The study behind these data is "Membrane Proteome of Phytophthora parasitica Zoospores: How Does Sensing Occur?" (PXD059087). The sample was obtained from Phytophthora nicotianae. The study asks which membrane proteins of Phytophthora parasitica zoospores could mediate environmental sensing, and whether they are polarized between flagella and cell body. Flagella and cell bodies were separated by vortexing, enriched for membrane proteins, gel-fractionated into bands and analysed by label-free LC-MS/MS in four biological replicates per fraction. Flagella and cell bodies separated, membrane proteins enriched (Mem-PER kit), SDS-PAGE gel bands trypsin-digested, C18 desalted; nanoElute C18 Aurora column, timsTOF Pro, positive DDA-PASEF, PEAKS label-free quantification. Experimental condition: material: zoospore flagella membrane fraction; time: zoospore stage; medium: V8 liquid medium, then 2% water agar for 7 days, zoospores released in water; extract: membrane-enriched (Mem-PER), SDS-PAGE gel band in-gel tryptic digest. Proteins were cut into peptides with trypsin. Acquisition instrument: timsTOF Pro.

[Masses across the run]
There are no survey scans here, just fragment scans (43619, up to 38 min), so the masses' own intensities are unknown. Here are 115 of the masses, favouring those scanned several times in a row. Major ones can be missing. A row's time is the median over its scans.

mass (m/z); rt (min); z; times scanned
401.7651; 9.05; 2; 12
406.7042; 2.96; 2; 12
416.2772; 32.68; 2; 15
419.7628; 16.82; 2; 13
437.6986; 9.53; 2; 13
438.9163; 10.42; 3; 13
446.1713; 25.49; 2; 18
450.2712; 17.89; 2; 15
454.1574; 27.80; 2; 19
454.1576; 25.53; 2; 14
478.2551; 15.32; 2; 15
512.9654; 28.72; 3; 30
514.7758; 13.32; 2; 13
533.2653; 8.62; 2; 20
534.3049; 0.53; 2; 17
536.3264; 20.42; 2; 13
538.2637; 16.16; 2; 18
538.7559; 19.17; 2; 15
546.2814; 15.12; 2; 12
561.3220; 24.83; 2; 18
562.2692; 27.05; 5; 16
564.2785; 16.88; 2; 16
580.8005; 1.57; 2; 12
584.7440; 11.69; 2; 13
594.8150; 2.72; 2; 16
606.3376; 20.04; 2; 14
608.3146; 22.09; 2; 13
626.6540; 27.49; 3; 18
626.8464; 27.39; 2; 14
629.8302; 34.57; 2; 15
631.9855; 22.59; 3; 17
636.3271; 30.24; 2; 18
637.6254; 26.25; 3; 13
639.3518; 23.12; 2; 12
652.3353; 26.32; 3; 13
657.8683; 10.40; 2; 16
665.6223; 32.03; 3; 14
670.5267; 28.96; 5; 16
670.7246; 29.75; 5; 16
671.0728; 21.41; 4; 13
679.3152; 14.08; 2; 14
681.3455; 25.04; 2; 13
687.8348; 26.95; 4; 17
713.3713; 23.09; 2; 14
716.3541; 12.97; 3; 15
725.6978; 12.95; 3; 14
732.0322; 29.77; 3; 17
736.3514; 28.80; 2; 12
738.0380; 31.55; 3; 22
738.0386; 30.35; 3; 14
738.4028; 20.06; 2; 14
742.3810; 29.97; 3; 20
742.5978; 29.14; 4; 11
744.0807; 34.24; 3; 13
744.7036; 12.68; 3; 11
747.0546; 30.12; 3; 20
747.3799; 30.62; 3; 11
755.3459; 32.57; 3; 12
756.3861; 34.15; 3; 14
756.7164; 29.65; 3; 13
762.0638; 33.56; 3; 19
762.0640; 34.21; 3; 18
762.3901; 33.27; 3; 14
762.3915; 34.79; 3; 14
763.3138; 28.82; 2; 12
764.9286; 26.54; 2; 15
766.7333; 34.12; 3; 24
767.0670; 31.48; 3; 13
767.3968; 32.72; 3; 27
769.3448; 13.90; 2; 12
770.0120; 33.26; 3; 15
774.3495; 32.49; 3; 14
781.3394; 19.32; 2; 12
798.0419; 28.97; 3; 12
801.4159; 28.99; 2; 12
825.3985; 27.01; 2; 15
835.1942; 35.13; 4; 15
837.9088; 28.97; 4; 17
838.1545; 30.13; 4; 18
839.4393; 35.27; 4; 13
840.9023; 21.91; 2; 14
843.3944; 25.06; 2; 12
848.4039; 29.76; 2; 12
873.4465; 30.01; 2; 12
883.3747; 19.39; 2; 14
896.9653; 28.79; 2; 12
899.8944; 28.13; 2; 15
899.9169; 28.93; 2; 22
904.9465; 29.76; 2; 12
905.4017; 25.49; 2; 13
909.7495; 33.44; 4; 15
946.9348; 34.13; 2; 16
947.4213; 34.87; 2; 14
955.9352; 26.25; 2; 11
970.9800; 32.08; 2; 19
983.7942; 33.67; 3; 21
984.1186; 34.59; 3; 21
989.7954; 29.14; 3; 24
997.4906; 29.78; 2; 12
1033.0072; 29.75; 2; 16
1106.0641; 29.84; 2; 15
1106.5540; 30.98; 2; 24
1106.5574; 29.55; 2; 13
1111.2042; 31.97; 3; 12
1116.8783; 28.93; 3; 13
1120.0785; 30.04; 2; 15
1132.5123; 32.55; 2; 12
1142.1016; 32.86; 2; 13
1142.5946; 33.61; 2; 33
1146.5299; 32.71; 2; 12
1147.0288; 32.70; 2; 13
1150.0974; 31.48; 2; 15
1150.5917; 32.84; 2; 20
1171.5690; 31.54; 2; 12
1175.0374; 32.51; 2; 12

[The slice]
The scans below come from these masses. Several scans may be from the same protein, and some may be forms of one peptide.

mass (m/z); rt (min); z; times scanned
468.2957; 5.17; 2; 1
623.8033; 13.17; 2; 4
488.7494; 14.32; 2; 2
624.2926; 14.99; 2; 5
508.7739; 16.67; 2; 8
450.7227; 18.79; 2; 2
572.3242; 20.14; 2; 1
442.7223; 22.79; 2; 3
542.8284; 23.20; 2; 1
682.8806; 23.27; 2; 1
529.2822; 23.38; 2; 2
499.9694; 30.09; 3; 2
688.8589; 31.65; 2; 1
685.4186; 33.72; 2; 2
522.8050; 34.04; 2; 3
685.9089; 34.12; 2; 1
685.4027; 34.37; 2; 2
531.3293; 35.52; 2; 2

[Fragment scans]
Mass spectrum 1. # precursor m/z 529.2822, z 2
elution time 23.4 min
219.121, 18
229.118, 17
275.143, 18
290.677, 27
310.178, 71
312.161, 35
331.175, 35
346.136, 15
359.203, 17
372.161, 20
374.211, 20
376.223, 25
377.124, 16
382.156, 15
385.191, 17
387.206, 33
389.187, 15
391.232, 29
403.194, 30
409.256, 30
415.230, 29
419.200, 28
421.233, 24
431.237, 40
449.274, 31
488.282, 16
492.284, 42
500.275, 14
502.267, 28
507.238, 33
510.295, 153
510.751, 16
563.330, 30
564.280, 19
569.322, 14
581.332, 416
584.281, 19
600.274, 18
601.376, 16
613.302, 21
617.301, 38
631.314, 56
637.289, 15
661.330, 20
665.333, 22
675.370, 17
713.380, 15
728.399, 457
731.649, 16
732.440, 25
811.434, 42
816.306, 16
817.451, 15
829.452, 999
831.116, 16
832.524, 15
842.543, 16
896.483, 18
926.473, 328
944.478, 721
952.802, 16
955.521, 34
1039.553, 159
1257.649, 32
Match: LDTFATVYK (prob. 99%)
Assignments: y2 310.178, y4 510.295, y5 581.332, y6 728.399, y7 829.452, y7++ 415.230, y8 944.478, b2 229.118, y4-H2O 492.284, y7-H2O 811.434, y8-H2O 926.473, b3-H2O 312.161, b6-H2O 631.314

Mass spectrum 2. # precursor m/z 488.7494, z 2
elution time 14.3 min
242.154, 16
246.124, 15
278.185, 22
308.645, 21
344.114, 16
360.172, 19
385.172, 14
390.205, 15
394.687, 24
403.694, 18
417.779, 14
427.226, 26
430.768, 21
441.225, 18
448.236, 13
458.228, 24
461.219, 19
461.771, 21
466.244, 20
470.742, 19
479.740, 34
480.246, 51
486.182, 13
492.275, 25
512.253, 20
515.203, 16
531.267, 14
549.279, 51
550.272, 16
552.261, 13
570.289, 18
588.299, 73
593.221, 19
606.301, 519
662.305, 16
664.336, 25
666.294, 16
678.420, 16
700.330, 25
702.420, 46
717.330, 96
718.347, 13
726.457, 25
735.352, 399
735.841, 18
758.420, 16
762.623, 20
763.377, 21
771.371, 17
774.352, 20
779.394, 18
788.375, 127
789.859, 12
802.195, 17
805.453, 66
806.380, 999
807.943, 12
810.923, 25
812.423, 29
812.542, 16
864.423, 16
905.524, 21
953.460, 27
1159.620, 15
Match: GIAEGTWSR (prob. 99%)
Assignments: y3 448.236, y4 549.279, y5 606.301, y6 735.352, y7 806.380, y7++ 403.694, b3 242.154, y4-H2O 531.267, y6-H2O 717.330, y7-H2O 788.375, y7-H2O++ 394.687, precursor-H2O++ 479.740

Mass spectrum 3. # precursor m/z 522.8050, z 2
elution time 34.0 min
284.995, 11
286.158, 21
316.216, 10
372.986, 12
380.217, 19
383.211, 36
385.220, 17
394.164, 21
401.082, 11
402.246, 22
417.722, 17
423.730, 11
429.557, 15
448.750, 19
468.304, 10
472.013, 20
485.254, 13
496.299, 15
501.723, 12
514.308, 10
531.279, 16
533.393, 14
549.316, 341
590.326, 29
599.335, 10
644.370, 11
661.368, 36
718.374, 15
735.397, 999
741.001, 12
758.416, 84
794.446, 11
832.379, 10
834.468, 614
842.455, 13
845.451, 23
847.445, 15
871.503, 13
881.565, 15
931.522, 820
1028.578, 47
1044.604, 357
Match: IPVWFLNR (prob. 99%)
Assignments: y3 402.246, y4 549.316, y5 735.397, y6 834.468, y7 931.522, b4 496.299, y3-NH3 385.220, y5-NH3 718.374, precursor 1044.604, VW internal 286.158, PVW internal 383.211

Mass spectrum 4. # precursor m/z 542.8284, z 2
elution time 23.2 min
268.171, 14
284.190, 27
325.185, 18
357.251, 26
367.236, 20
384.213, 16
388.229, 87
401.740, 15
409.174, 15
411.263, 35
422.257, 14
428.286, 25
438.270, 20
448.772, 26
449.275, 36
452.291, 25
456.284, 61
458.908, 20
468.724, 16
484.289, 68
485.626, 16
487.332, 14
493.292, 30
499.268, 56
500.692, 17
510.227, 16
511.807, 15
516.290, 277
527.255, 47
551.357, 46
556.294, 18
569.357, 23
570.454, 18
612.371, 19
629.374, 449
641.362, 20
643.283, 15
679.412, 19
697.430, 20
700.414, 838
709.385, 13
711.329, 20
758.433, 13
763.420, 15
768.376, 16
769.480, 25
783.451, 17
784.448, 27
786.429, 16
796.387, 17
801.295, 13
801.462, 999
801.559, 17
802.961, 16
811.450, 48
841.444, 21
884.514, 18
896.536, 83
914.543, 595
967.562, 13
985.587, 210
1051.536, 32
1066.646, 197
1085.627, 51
Match: VALTAIQGVGR (prob. 99%)
Assignments: y4 388.229, y5 516.290, y6 629.374, y7 700.414, y8 801.462, y9 914.543, y10 985.587, y10++ 493.292, b5 456.284, b6 569.357, b7 697.430, y5-NH3 499.268, y8-H2O 783.451, y9-H2O 896.536, y9-H2O++ 448.772, y10-H2O 967.562, y10-H2O++ 484.289, b4-H2O 367.236, b5-H2O 438.270, b6-H2O 551.357, b7-H2O 679.412, a5 428.286

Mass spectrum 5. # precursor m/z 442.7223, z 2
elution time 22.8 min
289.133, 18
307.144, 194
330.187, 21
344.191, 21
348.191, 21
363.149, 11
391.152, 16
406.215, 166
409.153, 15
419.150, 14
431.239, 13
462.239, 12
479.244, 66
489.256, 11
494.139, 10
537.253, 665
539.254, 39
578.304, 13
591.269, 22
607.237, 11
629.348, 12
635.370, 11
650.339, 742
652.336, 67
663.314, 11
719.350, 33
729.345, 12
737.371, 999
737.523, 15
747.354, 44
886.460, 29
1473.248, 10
Match: FSIMVC(+57.02)K (prob. 99%)
Assignments: y2 307.144, y3 406.215, y4 537.253, y5 650.339, y6 737.371, b3 348.191, b5 578.304, y2-H2O 289.133, y6-H2O 719.350, b3-H2O 330.187

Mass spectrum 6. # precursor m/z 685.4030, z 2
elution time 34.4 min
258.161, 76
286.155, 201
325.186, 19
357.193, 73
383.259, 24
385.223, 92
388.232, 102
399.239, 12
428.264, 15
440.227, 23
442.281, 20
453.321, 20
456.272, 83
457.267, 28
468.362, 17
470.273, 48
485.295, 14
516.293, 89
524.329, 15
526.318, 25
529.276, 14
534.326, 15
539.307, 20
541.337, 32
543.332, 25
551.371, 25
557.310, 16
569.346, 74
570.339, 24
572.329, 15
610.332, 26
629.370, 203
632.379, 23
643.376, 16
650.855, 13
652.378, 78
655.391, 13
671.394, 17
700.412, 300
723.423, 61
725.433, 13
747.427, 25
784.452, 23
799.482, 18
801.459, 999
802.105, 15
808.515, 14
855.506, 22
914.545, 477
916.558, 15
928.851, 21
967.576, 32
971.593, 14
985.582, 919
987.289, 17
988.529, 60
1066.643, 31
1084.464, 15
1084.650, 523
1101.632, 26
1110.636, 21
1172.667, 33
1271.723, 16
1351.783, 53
Against scan 4, this peptide measures about 285.15 Da heavier. Shared peaks include that scan's y4, y5, y6, y7, y8, y9 and y10.
Match: VWVALTAIQGVGR (prob. 99%)
Assignments: y4 388.232, y5 516.293, y6 629.370, y7 700.412, y8 801.459, y9 914.545, y10 985.582, y11 1084.650, b2 286.155, b3 385.223, b5 569.346, y10-H2O 967.576, y11-H2O 1066.643, b6-H2O 652.378, b7-H2O 723.423, a2 258.161, WVA internal 357.193

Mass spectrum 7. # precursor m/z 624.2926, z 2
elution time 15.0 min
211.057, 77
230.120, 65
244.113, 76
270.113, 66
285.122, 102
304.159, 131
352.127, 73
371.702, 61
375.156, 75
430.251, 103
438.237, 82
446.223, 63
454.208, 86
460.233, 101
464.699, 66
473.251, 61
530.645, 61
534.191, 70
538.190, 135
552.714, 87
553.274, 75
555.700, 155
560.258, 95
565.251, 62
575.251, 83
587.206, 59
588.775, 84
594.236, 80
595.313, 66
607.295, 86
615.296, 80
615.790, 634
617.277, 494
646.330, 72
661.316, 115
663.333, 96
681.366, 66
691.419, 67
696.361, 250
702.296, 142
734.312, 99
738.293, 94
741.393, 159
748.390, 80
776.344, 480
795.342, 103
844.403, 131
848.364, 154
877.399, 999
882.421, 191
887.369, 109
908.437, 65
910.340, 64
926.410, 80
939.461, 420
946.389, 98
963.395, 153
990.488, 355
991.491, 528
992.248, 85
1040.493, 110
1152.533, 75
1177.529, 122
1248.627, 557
Match: AGELTN(+0.98)DEIER (prob. 98%)
Assignments: y2 304.159, y5 661.316, y6 776.344, y7 877.399, y8 990.488, y9++ 560.258, y10++ 588.775, b7 702.296, b9-H2O 926.410, precursor-H2O++ 615.296, precursor-NH3++ 615.790

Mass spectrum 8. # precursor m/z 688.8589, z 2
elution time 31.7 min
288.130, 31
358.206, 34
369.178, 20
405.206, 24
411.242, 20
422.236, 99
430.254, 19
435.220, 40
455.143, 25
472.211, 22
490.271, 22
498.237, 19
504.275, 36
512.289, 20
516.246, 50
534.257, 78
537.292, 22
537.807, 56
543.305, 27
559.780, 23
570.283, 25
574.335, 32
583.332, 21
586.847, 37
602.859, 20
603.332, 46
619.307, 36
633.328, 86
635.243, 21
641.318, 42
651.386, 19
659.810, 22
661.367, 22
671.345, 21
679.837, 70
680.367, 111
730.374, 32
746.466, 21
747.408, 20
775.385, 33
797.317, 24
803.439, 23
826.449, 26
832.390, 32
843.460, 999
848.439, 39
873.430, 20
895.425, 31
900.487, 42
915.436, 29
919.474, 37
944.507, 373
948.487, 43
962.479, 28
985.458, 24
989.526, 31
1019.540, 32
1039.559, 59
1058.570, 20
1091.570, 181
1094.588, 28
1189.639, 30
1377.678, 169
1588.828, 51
Match: ADVFTPIEETVR (prob. 90%)
Assignments: y4 504.275, y5 633.328, y7 843.460, y7++ 422.236, y8 944.507, y9 1091.570, b5 534.257, b8 873.430, y3-NH3 358.206, y9-H2O++ 537.292, b5-H2O 516.246

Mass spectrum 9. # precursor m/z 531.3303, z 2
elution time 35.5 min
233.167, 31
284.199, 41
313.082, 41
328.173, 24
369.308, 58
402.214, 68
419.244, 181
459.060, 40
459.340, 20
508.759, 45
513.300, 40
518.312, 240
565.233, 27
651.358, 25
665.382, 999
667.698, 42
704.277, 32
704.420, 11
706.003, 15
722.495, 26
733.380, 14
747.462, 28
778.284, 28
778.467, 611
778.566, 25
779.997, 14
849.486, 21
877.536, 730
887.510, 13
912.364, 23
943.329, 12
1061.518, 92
Match: AIVIFVPFR (prob. 99%)
Assignments: y3 419.244, y4 518.312, y5 665.382, y6 778.467, y7 877.536, b3 284.199, y3-NH3 402.214

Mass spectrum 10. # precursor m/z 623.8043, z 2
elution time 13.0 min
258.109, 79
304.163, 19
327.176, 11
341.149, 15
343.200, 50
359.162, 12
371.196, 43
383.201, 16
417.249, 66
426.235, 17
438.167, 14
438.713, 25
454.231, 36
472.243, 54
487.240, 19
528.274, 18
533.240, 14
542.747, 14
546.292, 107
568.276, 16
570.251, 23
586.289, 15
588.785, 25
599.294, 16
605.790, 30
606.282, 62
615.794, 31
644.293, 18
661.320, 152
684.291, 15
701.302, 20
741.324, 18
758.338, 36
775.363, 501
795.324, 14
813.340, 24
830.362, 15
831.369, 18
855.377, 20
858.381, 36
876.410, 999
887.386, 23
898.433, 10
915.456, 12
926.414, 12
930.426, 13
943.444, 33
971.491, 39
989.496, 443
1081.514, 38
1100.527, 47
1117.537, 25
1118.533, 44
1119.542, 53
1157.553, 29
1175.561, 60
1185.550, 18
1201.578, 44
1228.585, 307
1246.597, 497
Compared with scan 7, the neutral mass is about 0.98 Da lighter. The peaks in common include scan 7's y2 and y5. Shifted by that mass: scan 7's y6 to 775.363, y7 to 876.410, y8 to 989.496.
Match: AGELTNDEIER (prob. 99%)
Assignments: y2 304.163, y3 417.249, y4 546.292, y5 661.320, y6 775.363, y7 876.410, y7++ 438.713, y8 989.496, y9 1118.533, y10 1175.561, b3 258.109, b4 371.196, b5 472.243, b6 586.289, b8 830.362, b9 943.444, y5-NH3 644.293, y6-NH3 758.338, y8-H2O 971.491, y9-H2O 1100.527, y10-H2O 1157.553, b5-H2O 454.231, b6-H2O 568.276, b7-NH3 684.291, b8-NH3 813.340, b9-NH3 926.414, a4 343.200, precursor 1246.597, y9 isotope 1119.542

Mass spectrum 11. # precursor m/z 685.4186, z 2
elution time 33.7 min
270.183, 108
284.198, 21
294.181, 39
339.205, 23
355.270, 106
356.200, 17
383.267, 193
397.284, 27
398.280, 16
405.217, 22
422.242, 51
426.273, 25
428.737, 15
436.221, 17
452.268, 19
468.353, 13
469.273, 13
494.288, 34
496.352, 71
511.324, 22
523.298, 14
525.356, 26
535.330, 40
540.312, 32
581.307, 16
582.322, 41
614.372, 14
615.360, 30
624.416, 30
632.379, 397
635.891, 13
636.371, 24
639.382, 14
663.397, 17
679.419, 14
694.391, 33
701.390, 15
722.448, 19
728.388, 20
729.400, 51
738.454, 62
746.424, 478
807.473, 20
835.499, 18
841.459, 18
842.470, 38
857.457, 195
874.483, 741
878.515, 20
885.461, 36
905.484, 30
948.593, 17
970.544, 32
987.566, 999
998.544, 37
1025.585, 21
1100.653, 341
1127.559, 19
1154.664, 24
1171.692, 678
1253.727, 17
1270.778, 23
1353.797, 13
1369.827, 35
Match: VVAIIQNPLQFK (prob. 99%)
Assignments: y2 294.181, y3 422.242, y4 535.330, y5 632.379, y6 746.424, y7 874.483, y8 987.566, y8++ 494.288, y9 1100.653, y10 1171.692, b3 270.183, b4 383.267, b5 496.352, b6 624.416, b7 738.454, b9 948.593, y3-NH3 405.217, y6-NH3 729.400, y7-NH3 857.457, y8-NH3 970.544, y10-NH3 1154.664, y11-NH3 1253.727, a4 355.270, precursor 1369.827, VAI internal 284.198, PLQ internal 339.205, VAII internal 397.284, AIIQ internal 426.273

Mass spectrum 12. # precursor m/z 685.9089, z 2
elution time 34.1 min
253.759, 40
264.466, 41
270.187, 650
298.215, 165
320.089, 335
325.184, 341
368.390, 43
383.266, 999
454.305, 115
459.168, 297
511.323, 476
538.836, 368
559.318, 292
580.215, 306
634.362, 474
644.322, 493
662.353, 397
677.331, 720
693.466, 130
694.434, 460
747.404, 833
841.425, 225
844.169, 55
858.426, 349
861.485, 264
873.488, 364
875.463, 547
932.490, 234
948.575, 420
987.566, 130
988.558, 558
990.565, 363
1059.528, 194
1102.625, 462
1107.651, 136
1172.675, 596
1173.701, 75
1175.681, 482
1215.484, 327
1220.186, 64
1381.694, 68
Match: VVAIIQN(+0.98)PLQFK (prob. 45%) / VVAIIQNPLQ(+0.98)FK (prob. 40%)
Assignments (first sequence): y6 747.404, y7 875.463, y10 1172.675, b4 383.266, AII internal 298.215

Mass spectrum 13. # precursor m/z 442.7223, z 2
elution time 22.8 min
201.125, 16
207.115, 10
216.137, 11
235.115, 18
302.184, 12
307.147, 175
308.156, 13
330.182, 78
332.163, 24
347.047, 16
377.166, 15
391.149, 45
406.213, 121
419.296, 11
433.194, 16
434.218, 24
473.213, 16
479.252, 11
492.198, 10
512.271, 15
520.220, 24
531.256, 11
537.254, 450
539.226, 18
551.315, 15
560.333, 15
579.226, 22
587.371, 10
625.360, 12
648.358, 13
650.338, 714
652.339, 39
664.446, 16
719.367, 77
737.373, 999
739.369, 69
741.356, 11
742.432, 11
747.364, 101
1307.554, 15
Same precursor as scan 5 and at about the same time. The peaks in common include scan 5's y2, y3, y4, y5 and y6.
Match: FSIMVC(+57.02)K (prob. 99%)
Assignments: y2 307.147, y3 406.213, y4 537.254, y5 650.338, y6 737.373, y6-H2O 719.367, b3-H2O 330.182, a2 207.115, SI internal 201.125, SIM internal 332.163, MVC(+57.02) internal 391.149

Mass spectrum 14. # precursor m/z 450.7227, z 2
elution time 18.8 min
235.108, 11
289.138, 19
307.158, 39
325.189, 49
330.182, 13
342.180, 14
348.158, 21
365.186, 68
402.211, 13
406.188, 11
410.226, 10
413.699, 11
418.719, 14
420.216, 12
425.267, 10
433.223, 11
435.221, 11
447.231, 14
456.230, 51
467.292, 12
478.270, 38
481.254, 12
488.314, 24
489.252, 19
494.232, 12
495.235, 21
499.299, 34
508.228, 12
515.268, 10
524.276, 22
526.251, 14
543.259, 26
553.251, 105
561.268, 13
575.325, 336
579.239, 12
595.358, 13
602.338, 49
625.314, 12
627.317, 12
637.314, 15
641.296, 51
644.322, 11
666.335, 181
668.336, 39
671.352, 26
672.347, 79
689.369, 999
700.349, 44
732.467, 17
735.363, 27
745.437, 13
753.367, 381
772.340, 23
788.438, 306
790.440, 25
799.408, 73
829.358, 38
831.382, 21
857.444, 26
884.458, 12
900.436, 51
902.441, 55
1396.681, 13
Relative to scan 5, this peptide measures about 16.00 Da heavier. Shifted by that mass: scan 5's y4 to 553.251, y5 to 666.335, y6 to 753.367.
Match: FSIM(+15.99)VC(+57.02)K (prob. 95%)
Assignments: y4 553.251, y5 666.335, y6 753.367, b2 235.108, b4 495.235, y4-CH4SO 489.252, y5-CH4SO 602.338, y6-CH4SO 689.369, y6-H2O 735.363, b3-H2O 330.182, precursor 900.436

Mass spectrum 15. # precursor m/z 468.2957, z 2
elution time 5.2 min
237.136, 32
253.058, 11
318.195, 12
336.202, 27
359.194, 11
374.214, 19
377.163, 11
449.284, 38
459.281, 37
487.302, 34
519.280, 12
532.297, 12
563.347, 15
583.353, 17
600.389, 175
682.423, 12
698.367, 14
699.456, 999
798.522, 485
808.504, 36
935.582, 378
Match: HVVIIAQR (prob. 99%)
Assignments: y3 374.214, y4 487.302, y5 600.389, y6 699.456, y7 798.522, b2 237.136, b3 336.202, b4 449.284, y5-NH3 583.353, y6-NH3 682.423, b3-H2O 318.195, precursor-H2O++ 459.281, precursor 935.582

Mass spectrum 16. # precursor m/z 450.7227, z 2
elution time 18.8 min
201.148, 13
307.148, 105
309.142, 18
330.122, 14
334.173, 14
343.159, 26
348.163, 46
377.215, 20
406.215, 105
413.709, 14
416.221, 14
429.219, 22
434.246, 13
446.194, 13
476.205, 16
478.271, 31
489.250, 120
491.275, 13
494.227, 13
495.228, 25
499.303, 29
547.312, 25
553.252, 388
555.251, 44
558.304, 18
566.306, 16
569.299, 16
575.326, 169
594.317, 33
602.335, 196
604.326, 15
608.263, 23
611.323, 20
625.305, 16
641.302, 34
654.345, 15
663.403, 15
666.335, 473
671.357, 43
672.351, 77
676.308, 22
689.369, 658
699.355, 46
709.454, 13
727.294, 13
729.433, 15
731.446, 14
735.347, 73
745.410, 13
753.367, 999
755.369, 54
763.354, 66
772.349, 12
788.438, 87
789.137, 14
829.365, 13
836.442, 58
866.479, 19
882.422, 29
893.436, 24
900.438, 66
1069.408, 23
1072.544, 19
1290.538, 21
The same precursor as scan 14 and at about the same time. The peaks in common include scan 14's b4, y4, y5 and y6.
Match: FSIM(+15.99)VC(+57.02)K (prob. 99%)
Assignments: y2 307.148, y3 406.215, y4 553.252, y5 666.335, y6 753.367, b4 495.228, y4-CH4SO 489.250, y5-CH4SO 602.335, y6-CH4SO 689.369, precursor 900.438, SIM(+15.99) internal 348.163

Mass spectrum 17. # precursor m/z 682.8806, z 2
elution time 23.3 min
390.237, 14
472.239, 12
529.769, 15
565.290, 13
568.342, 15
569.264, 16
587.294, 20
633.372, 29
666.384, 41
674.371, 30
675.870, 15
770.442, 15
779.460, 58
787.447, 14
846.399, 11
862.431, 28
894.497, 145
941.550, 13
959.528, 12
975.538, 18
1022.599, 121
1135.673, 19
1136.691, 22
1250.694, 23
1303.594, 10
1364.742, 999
Match: NDLKDLYITAAK (prob. 99%)
Assignments: y4 390.237, y6 666.384, y7 779.460, y8 894.497, y9 1022.599, y10 1135.673, y10++ 568.342, y11 1250.694, b7 862.431, b5-NH3 569.264, precursor-NH3++ 674.371, precursor 1364.742, DLKD internal 472.239

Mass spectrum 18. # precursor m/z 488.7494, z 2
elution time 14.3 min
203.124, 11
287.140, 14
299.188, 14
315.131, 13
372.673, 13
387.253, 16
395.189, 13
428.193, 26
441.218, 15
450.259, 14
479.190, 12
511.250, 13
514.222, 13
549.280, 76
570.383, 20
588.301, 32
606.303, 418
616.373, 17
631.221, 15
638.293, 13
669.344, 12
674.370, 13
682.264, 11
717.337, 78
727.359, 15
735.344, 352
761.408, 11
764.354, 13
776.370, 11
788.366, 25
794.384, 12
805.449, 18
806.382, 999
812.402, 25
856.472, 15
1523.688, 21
The same precursor as scan 2 and at about the same time. Shared peaks include that scan's y4, y5, y6 and y7.
Match: GIAEGTWSR (prob. 99%)
Assignments: y4 549.280, y5 606.303, y6 735.344, y7 806.382, y6-H2O 717.337, y7-H2O 788.366, b6-H2O 511.250

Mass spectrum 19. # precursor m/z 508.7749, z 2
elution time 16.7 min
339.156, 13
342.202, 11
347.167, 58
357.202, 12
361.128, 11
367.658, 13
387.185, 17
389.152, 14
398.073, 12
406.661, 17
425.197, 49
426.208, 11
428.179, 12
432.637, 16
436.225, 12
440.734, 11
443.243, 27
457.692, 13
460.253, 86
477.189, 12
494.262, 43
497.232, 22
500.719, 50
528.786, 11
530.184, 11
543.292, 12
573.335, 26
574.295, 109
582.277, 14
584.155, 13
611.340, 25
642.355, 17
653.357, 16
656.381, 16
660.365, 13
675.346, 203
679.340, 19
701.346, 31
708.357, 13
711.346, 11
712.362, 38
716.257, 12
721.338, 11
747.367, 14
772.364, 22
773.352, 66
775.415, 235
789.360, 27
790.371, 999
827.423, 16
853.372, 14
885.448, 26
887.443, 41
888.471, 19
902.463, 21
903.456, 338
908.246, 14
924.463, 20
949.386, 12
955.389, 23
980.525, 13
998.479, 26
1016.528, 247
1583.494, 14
Match: ILN(+0.98)TNIDGR (prob. 99%)
Assignments: y3 347.167, y4 460.253, y5 574.295, y6 675.346, y7 790.371, y8 903.456, b3 342.202, y7-H2O 772.364, y7-NH3 773.352, y8-H2O 885.448, b6-NH3 653.357

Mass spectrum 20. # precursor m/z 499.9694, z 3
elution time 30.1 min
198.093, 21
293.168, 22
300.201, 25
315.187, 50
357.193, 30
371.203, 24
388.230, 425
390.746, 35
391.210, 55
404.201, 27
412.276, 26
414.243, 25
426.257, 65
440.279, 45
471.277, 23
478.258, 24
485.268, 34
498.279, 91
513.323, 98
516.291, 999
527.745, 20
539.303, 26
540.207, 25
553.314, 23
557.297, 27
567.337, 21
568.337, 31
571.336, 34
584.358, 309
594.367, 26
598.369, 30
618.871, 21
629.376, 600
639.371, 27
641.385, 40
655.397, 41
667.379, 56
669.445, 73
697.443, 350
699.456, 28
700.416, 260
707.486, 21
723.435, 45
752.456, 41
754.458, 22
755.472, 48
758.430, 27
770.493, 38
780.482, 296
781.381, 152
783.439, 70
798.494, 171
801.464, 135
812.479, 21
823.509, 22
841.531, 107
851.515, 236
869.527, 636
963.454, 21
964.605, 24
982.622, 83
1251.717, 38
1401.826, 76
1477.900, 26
Compared with scan 6, the neutral mass is about 128.09 Da heavier. The peaks in common include scan 6's y4, y5, y6, y7 and y8. Moved by the same mass: scan 6's b2 to 414.243 (b3 here), b3 to 513.323 (b4 here), b5 to 697.443 (b6 here).
Match: KVWVALTAIQGVGR (prob. 99%)
Assignments: y4 388.230, y5 516.291, y6 629.376, y6++ 315.187, y7 700.416, y8 801.464, b3 414.243, b4 513.323, b5 584.358, b6 697.443, b7 798.494, b8 869.527, b9 982.622, y4-NH3 371.203, y8-H2O 783.439, b5-NH3 567.337, b7-H2O 780.482, b7-H2O++ 390.746, b8-H2O 851.515, b8-H2O++ 426.257, b9-H2O 964.605, a6 669.445, a7 770.493, a8 841.531, WVA internal 357.193

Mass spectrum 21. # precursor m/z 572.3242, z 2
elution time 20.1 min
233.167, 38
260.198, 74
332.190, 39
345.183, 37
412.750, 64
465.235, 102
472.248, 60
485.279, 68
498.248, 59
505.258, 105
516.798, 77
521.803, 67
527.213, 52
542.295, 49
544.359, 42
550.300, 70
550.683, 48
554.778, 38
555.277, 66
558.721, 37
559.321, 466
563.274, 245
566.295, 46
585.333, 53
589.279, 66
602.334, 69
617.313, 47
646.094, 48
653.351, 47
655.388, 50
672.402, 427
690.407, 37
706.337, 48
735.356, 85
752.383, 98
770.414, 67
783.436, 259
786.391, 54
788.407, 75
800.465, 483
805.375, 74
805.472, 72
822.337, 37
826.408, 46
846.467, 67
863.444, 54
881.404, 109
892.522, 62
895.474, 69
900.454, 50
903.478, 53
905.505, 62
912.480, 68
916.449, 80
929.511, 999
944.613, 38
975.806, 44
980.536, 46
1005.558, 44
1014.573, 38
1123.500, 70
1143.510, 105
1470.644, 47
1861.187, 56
Match: TLEQLGQNLK (prob. 99%)
Assignments: y2 260.198, y5 559.321, y6 672.402, y7 800.465, y8 929.511, y9++ 521.803, b4 472.248, b5 585.333, b7 770.414, y4-NH3 485.279, y5-NH3 542.295, y6-NH3 655.388, y7-NH3 783.436, y8-NH3 912.480, b7-H2O 752.383

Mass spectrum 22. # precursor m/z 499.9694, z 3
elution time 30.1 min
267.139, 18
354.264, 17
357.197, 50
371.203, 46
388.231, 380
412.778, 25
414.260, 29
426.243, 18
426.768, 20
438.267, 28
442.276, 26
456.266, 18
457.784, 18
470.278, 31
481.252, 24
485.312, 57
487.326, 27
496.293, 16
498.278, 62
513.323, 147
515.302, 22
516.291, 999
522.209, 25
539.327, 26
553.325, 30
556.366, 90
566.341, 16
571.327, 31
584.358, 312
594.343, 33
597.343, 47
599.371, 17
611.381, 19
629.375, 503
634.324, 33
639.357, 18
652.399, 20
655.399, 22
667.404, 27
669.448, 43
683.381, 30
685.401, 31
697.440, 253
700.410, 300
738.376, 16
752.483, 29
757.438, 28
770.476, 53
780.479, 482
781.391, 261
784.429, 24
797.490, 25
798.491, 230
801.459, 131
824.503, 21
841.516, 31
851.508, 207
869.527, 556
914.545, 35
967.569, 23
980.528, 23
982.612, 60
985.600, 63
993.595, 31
Same precursor as scan 20 and at about the same time. Shared peaks include that scan's b7, b8, b9, y4, y5, y6, y7 and y8.
Match: KVWVALTAIQGVGR (prob. 99%)
Assignments: y4 388.231, y5 516.291, y6 629.375, y7 700.410, y8 801.459, y9 914.545, y13++ 685.401, b4 513.323, b5 584.358, b6 697.440, b7 798.491, b8 869.527, b9 982.612, y4-NH3 371.203, y7-NH3 683.381, y8-NH3 784.429, y10-H2O 967.569, b4-NH3 496.293, b5-H2O 566.341, b7-H2O 780.479, b8-H2O 851.508, a5 556.366, a6 669.448, WVAL internal 470.278

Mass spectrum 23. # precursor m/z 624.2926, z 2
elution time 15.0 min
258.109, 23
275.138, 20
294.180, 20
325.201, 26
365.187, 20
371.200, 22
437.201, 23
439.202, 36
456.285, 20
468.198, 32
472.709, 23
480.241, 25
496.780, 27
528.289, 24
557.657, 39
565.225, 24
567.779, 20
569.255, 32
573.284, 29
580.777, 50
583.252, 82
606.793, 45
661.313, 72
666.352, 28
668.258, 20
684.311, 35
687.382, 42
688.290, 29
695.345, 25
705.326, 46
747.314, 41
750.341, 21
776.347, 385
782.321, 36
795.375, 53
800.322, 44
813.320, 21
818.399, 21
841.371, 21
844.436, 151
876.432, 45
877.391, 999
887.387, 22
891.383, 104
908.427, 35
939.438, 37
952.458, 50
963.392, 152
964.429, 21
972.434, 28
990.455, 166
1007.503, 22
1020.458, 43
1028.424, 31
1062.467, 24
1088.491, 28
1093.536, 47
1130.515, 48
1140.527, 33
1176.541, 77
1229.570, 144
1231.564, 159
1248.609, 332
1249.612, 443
Same precursor as scan 7 and at about the same time. Shared peaks include that scan's y5, y6 and y7.
Match: AGELTN(+0.98)DEIER (prob. 98%)
Assignments: y5 661.313, y6 776.347, y7 877.391, y7++ 439.202, y8 990.455, y10 1176.541, b3 258.109, b6-H2O 569.255, b8-H2O 813.320

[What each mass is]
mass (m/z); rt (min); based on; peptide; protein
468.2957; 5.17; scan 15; HVVIIAQR; 40S ribosomal protein S7 (W2G5W2)
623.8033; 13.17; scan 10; AGELTNDEIER; 40S ribosomal protein S18 (A0A0W8BZL3)
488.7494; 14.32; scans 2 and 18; GIAEGTWSR; Voltage-gated potassium channel subunit beta (A0A0W8CCI2)
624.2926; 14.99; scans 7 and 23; AGELTN(+0.98)DEIER; 40S ribosomal protein S18 (A0A0W8BZL3)
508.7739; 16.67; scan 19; ILN(+0.98)TNIDGR; 40S ribosomal protein S18 (A0A0W8BZL3)
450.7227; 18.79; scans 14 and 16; FSIM(+15.99)VC(+57.02)K; 40S ribosomal protein S18 (A0A0W8BZL3)
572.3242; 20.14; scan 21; TLEQLGQNLK; Voltage-gated potassium channel subunit beta (A0A0W8CCI2)
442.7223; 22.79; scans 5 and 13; FSIMVC(+57.02)K; 40S ribosomal protein S18 (A0A0W8BZL3)
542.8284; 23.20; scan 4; VALTAIQGVGR; 40S ribosomal protein S18 (A0A0W8BZL3)
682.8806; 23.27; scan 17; NDLKDLYITAAK; 40S ribosomal protein S7 (W2G5W2)
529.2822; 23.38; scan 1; LDTFATVYK; 40S ribosomal protein S7 (W2G5W2)
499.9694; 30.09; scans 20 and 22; KVWVALTAIQGVGR; 40S ribosomal protein S18 (A0A0W8BZL3)
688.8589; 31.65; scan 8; ADVFTPIEETVR; a variant or close relative of Voltage-gated potassium channel subunit beta (A0A0W8CCI2)
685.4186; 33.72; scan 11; VVAIIQNPLQFK; 40S ribosomal protein S18 (A0A0W8BZL3)
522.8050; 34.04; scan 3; IPVWFLNR; 40S ribosomal protein S18 (A0A0W8BZL3)
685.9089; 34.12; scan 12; VVAIIQN(+0.98)PLQFK (site uncertain); 40S ribosomal protein S18 (A0A0W8BZL3)
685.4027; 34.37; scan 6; VWVALTAIQGVGR; 40S ribosomal protein S18 (A0A0W8BZL3)
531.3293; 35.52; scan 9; AIVIFVPFR; 40S ribosomal protein S7 (W2G5W2)

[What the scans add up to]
- Scans 1, 9, 15 and 17: 4 peptides of 40S ribosomal protein S7 (AM587_10006718, W2G5W2). These scans cover residues 36-47, 57-65, 89-96 and 167-175 of its 190 residues.
- Scans 2, 8, 18 and 21: 3 peptides of Voltage-gated potassium channel subunit beta (AM587_10013680, A0A0W8CCI2) or of its close relatives.
- Scans 3, 4, 5, 6, 7, 10, 11, 12, 13, 14, 16, 19, 20, 22 and 23: 8 peptides of 40S ribosomal protein S18 (AM587_10004270, A0A0W8BZL3). These scans cover residues 22-30, 32-45, 47-53 and 63-93 of its 159 residues.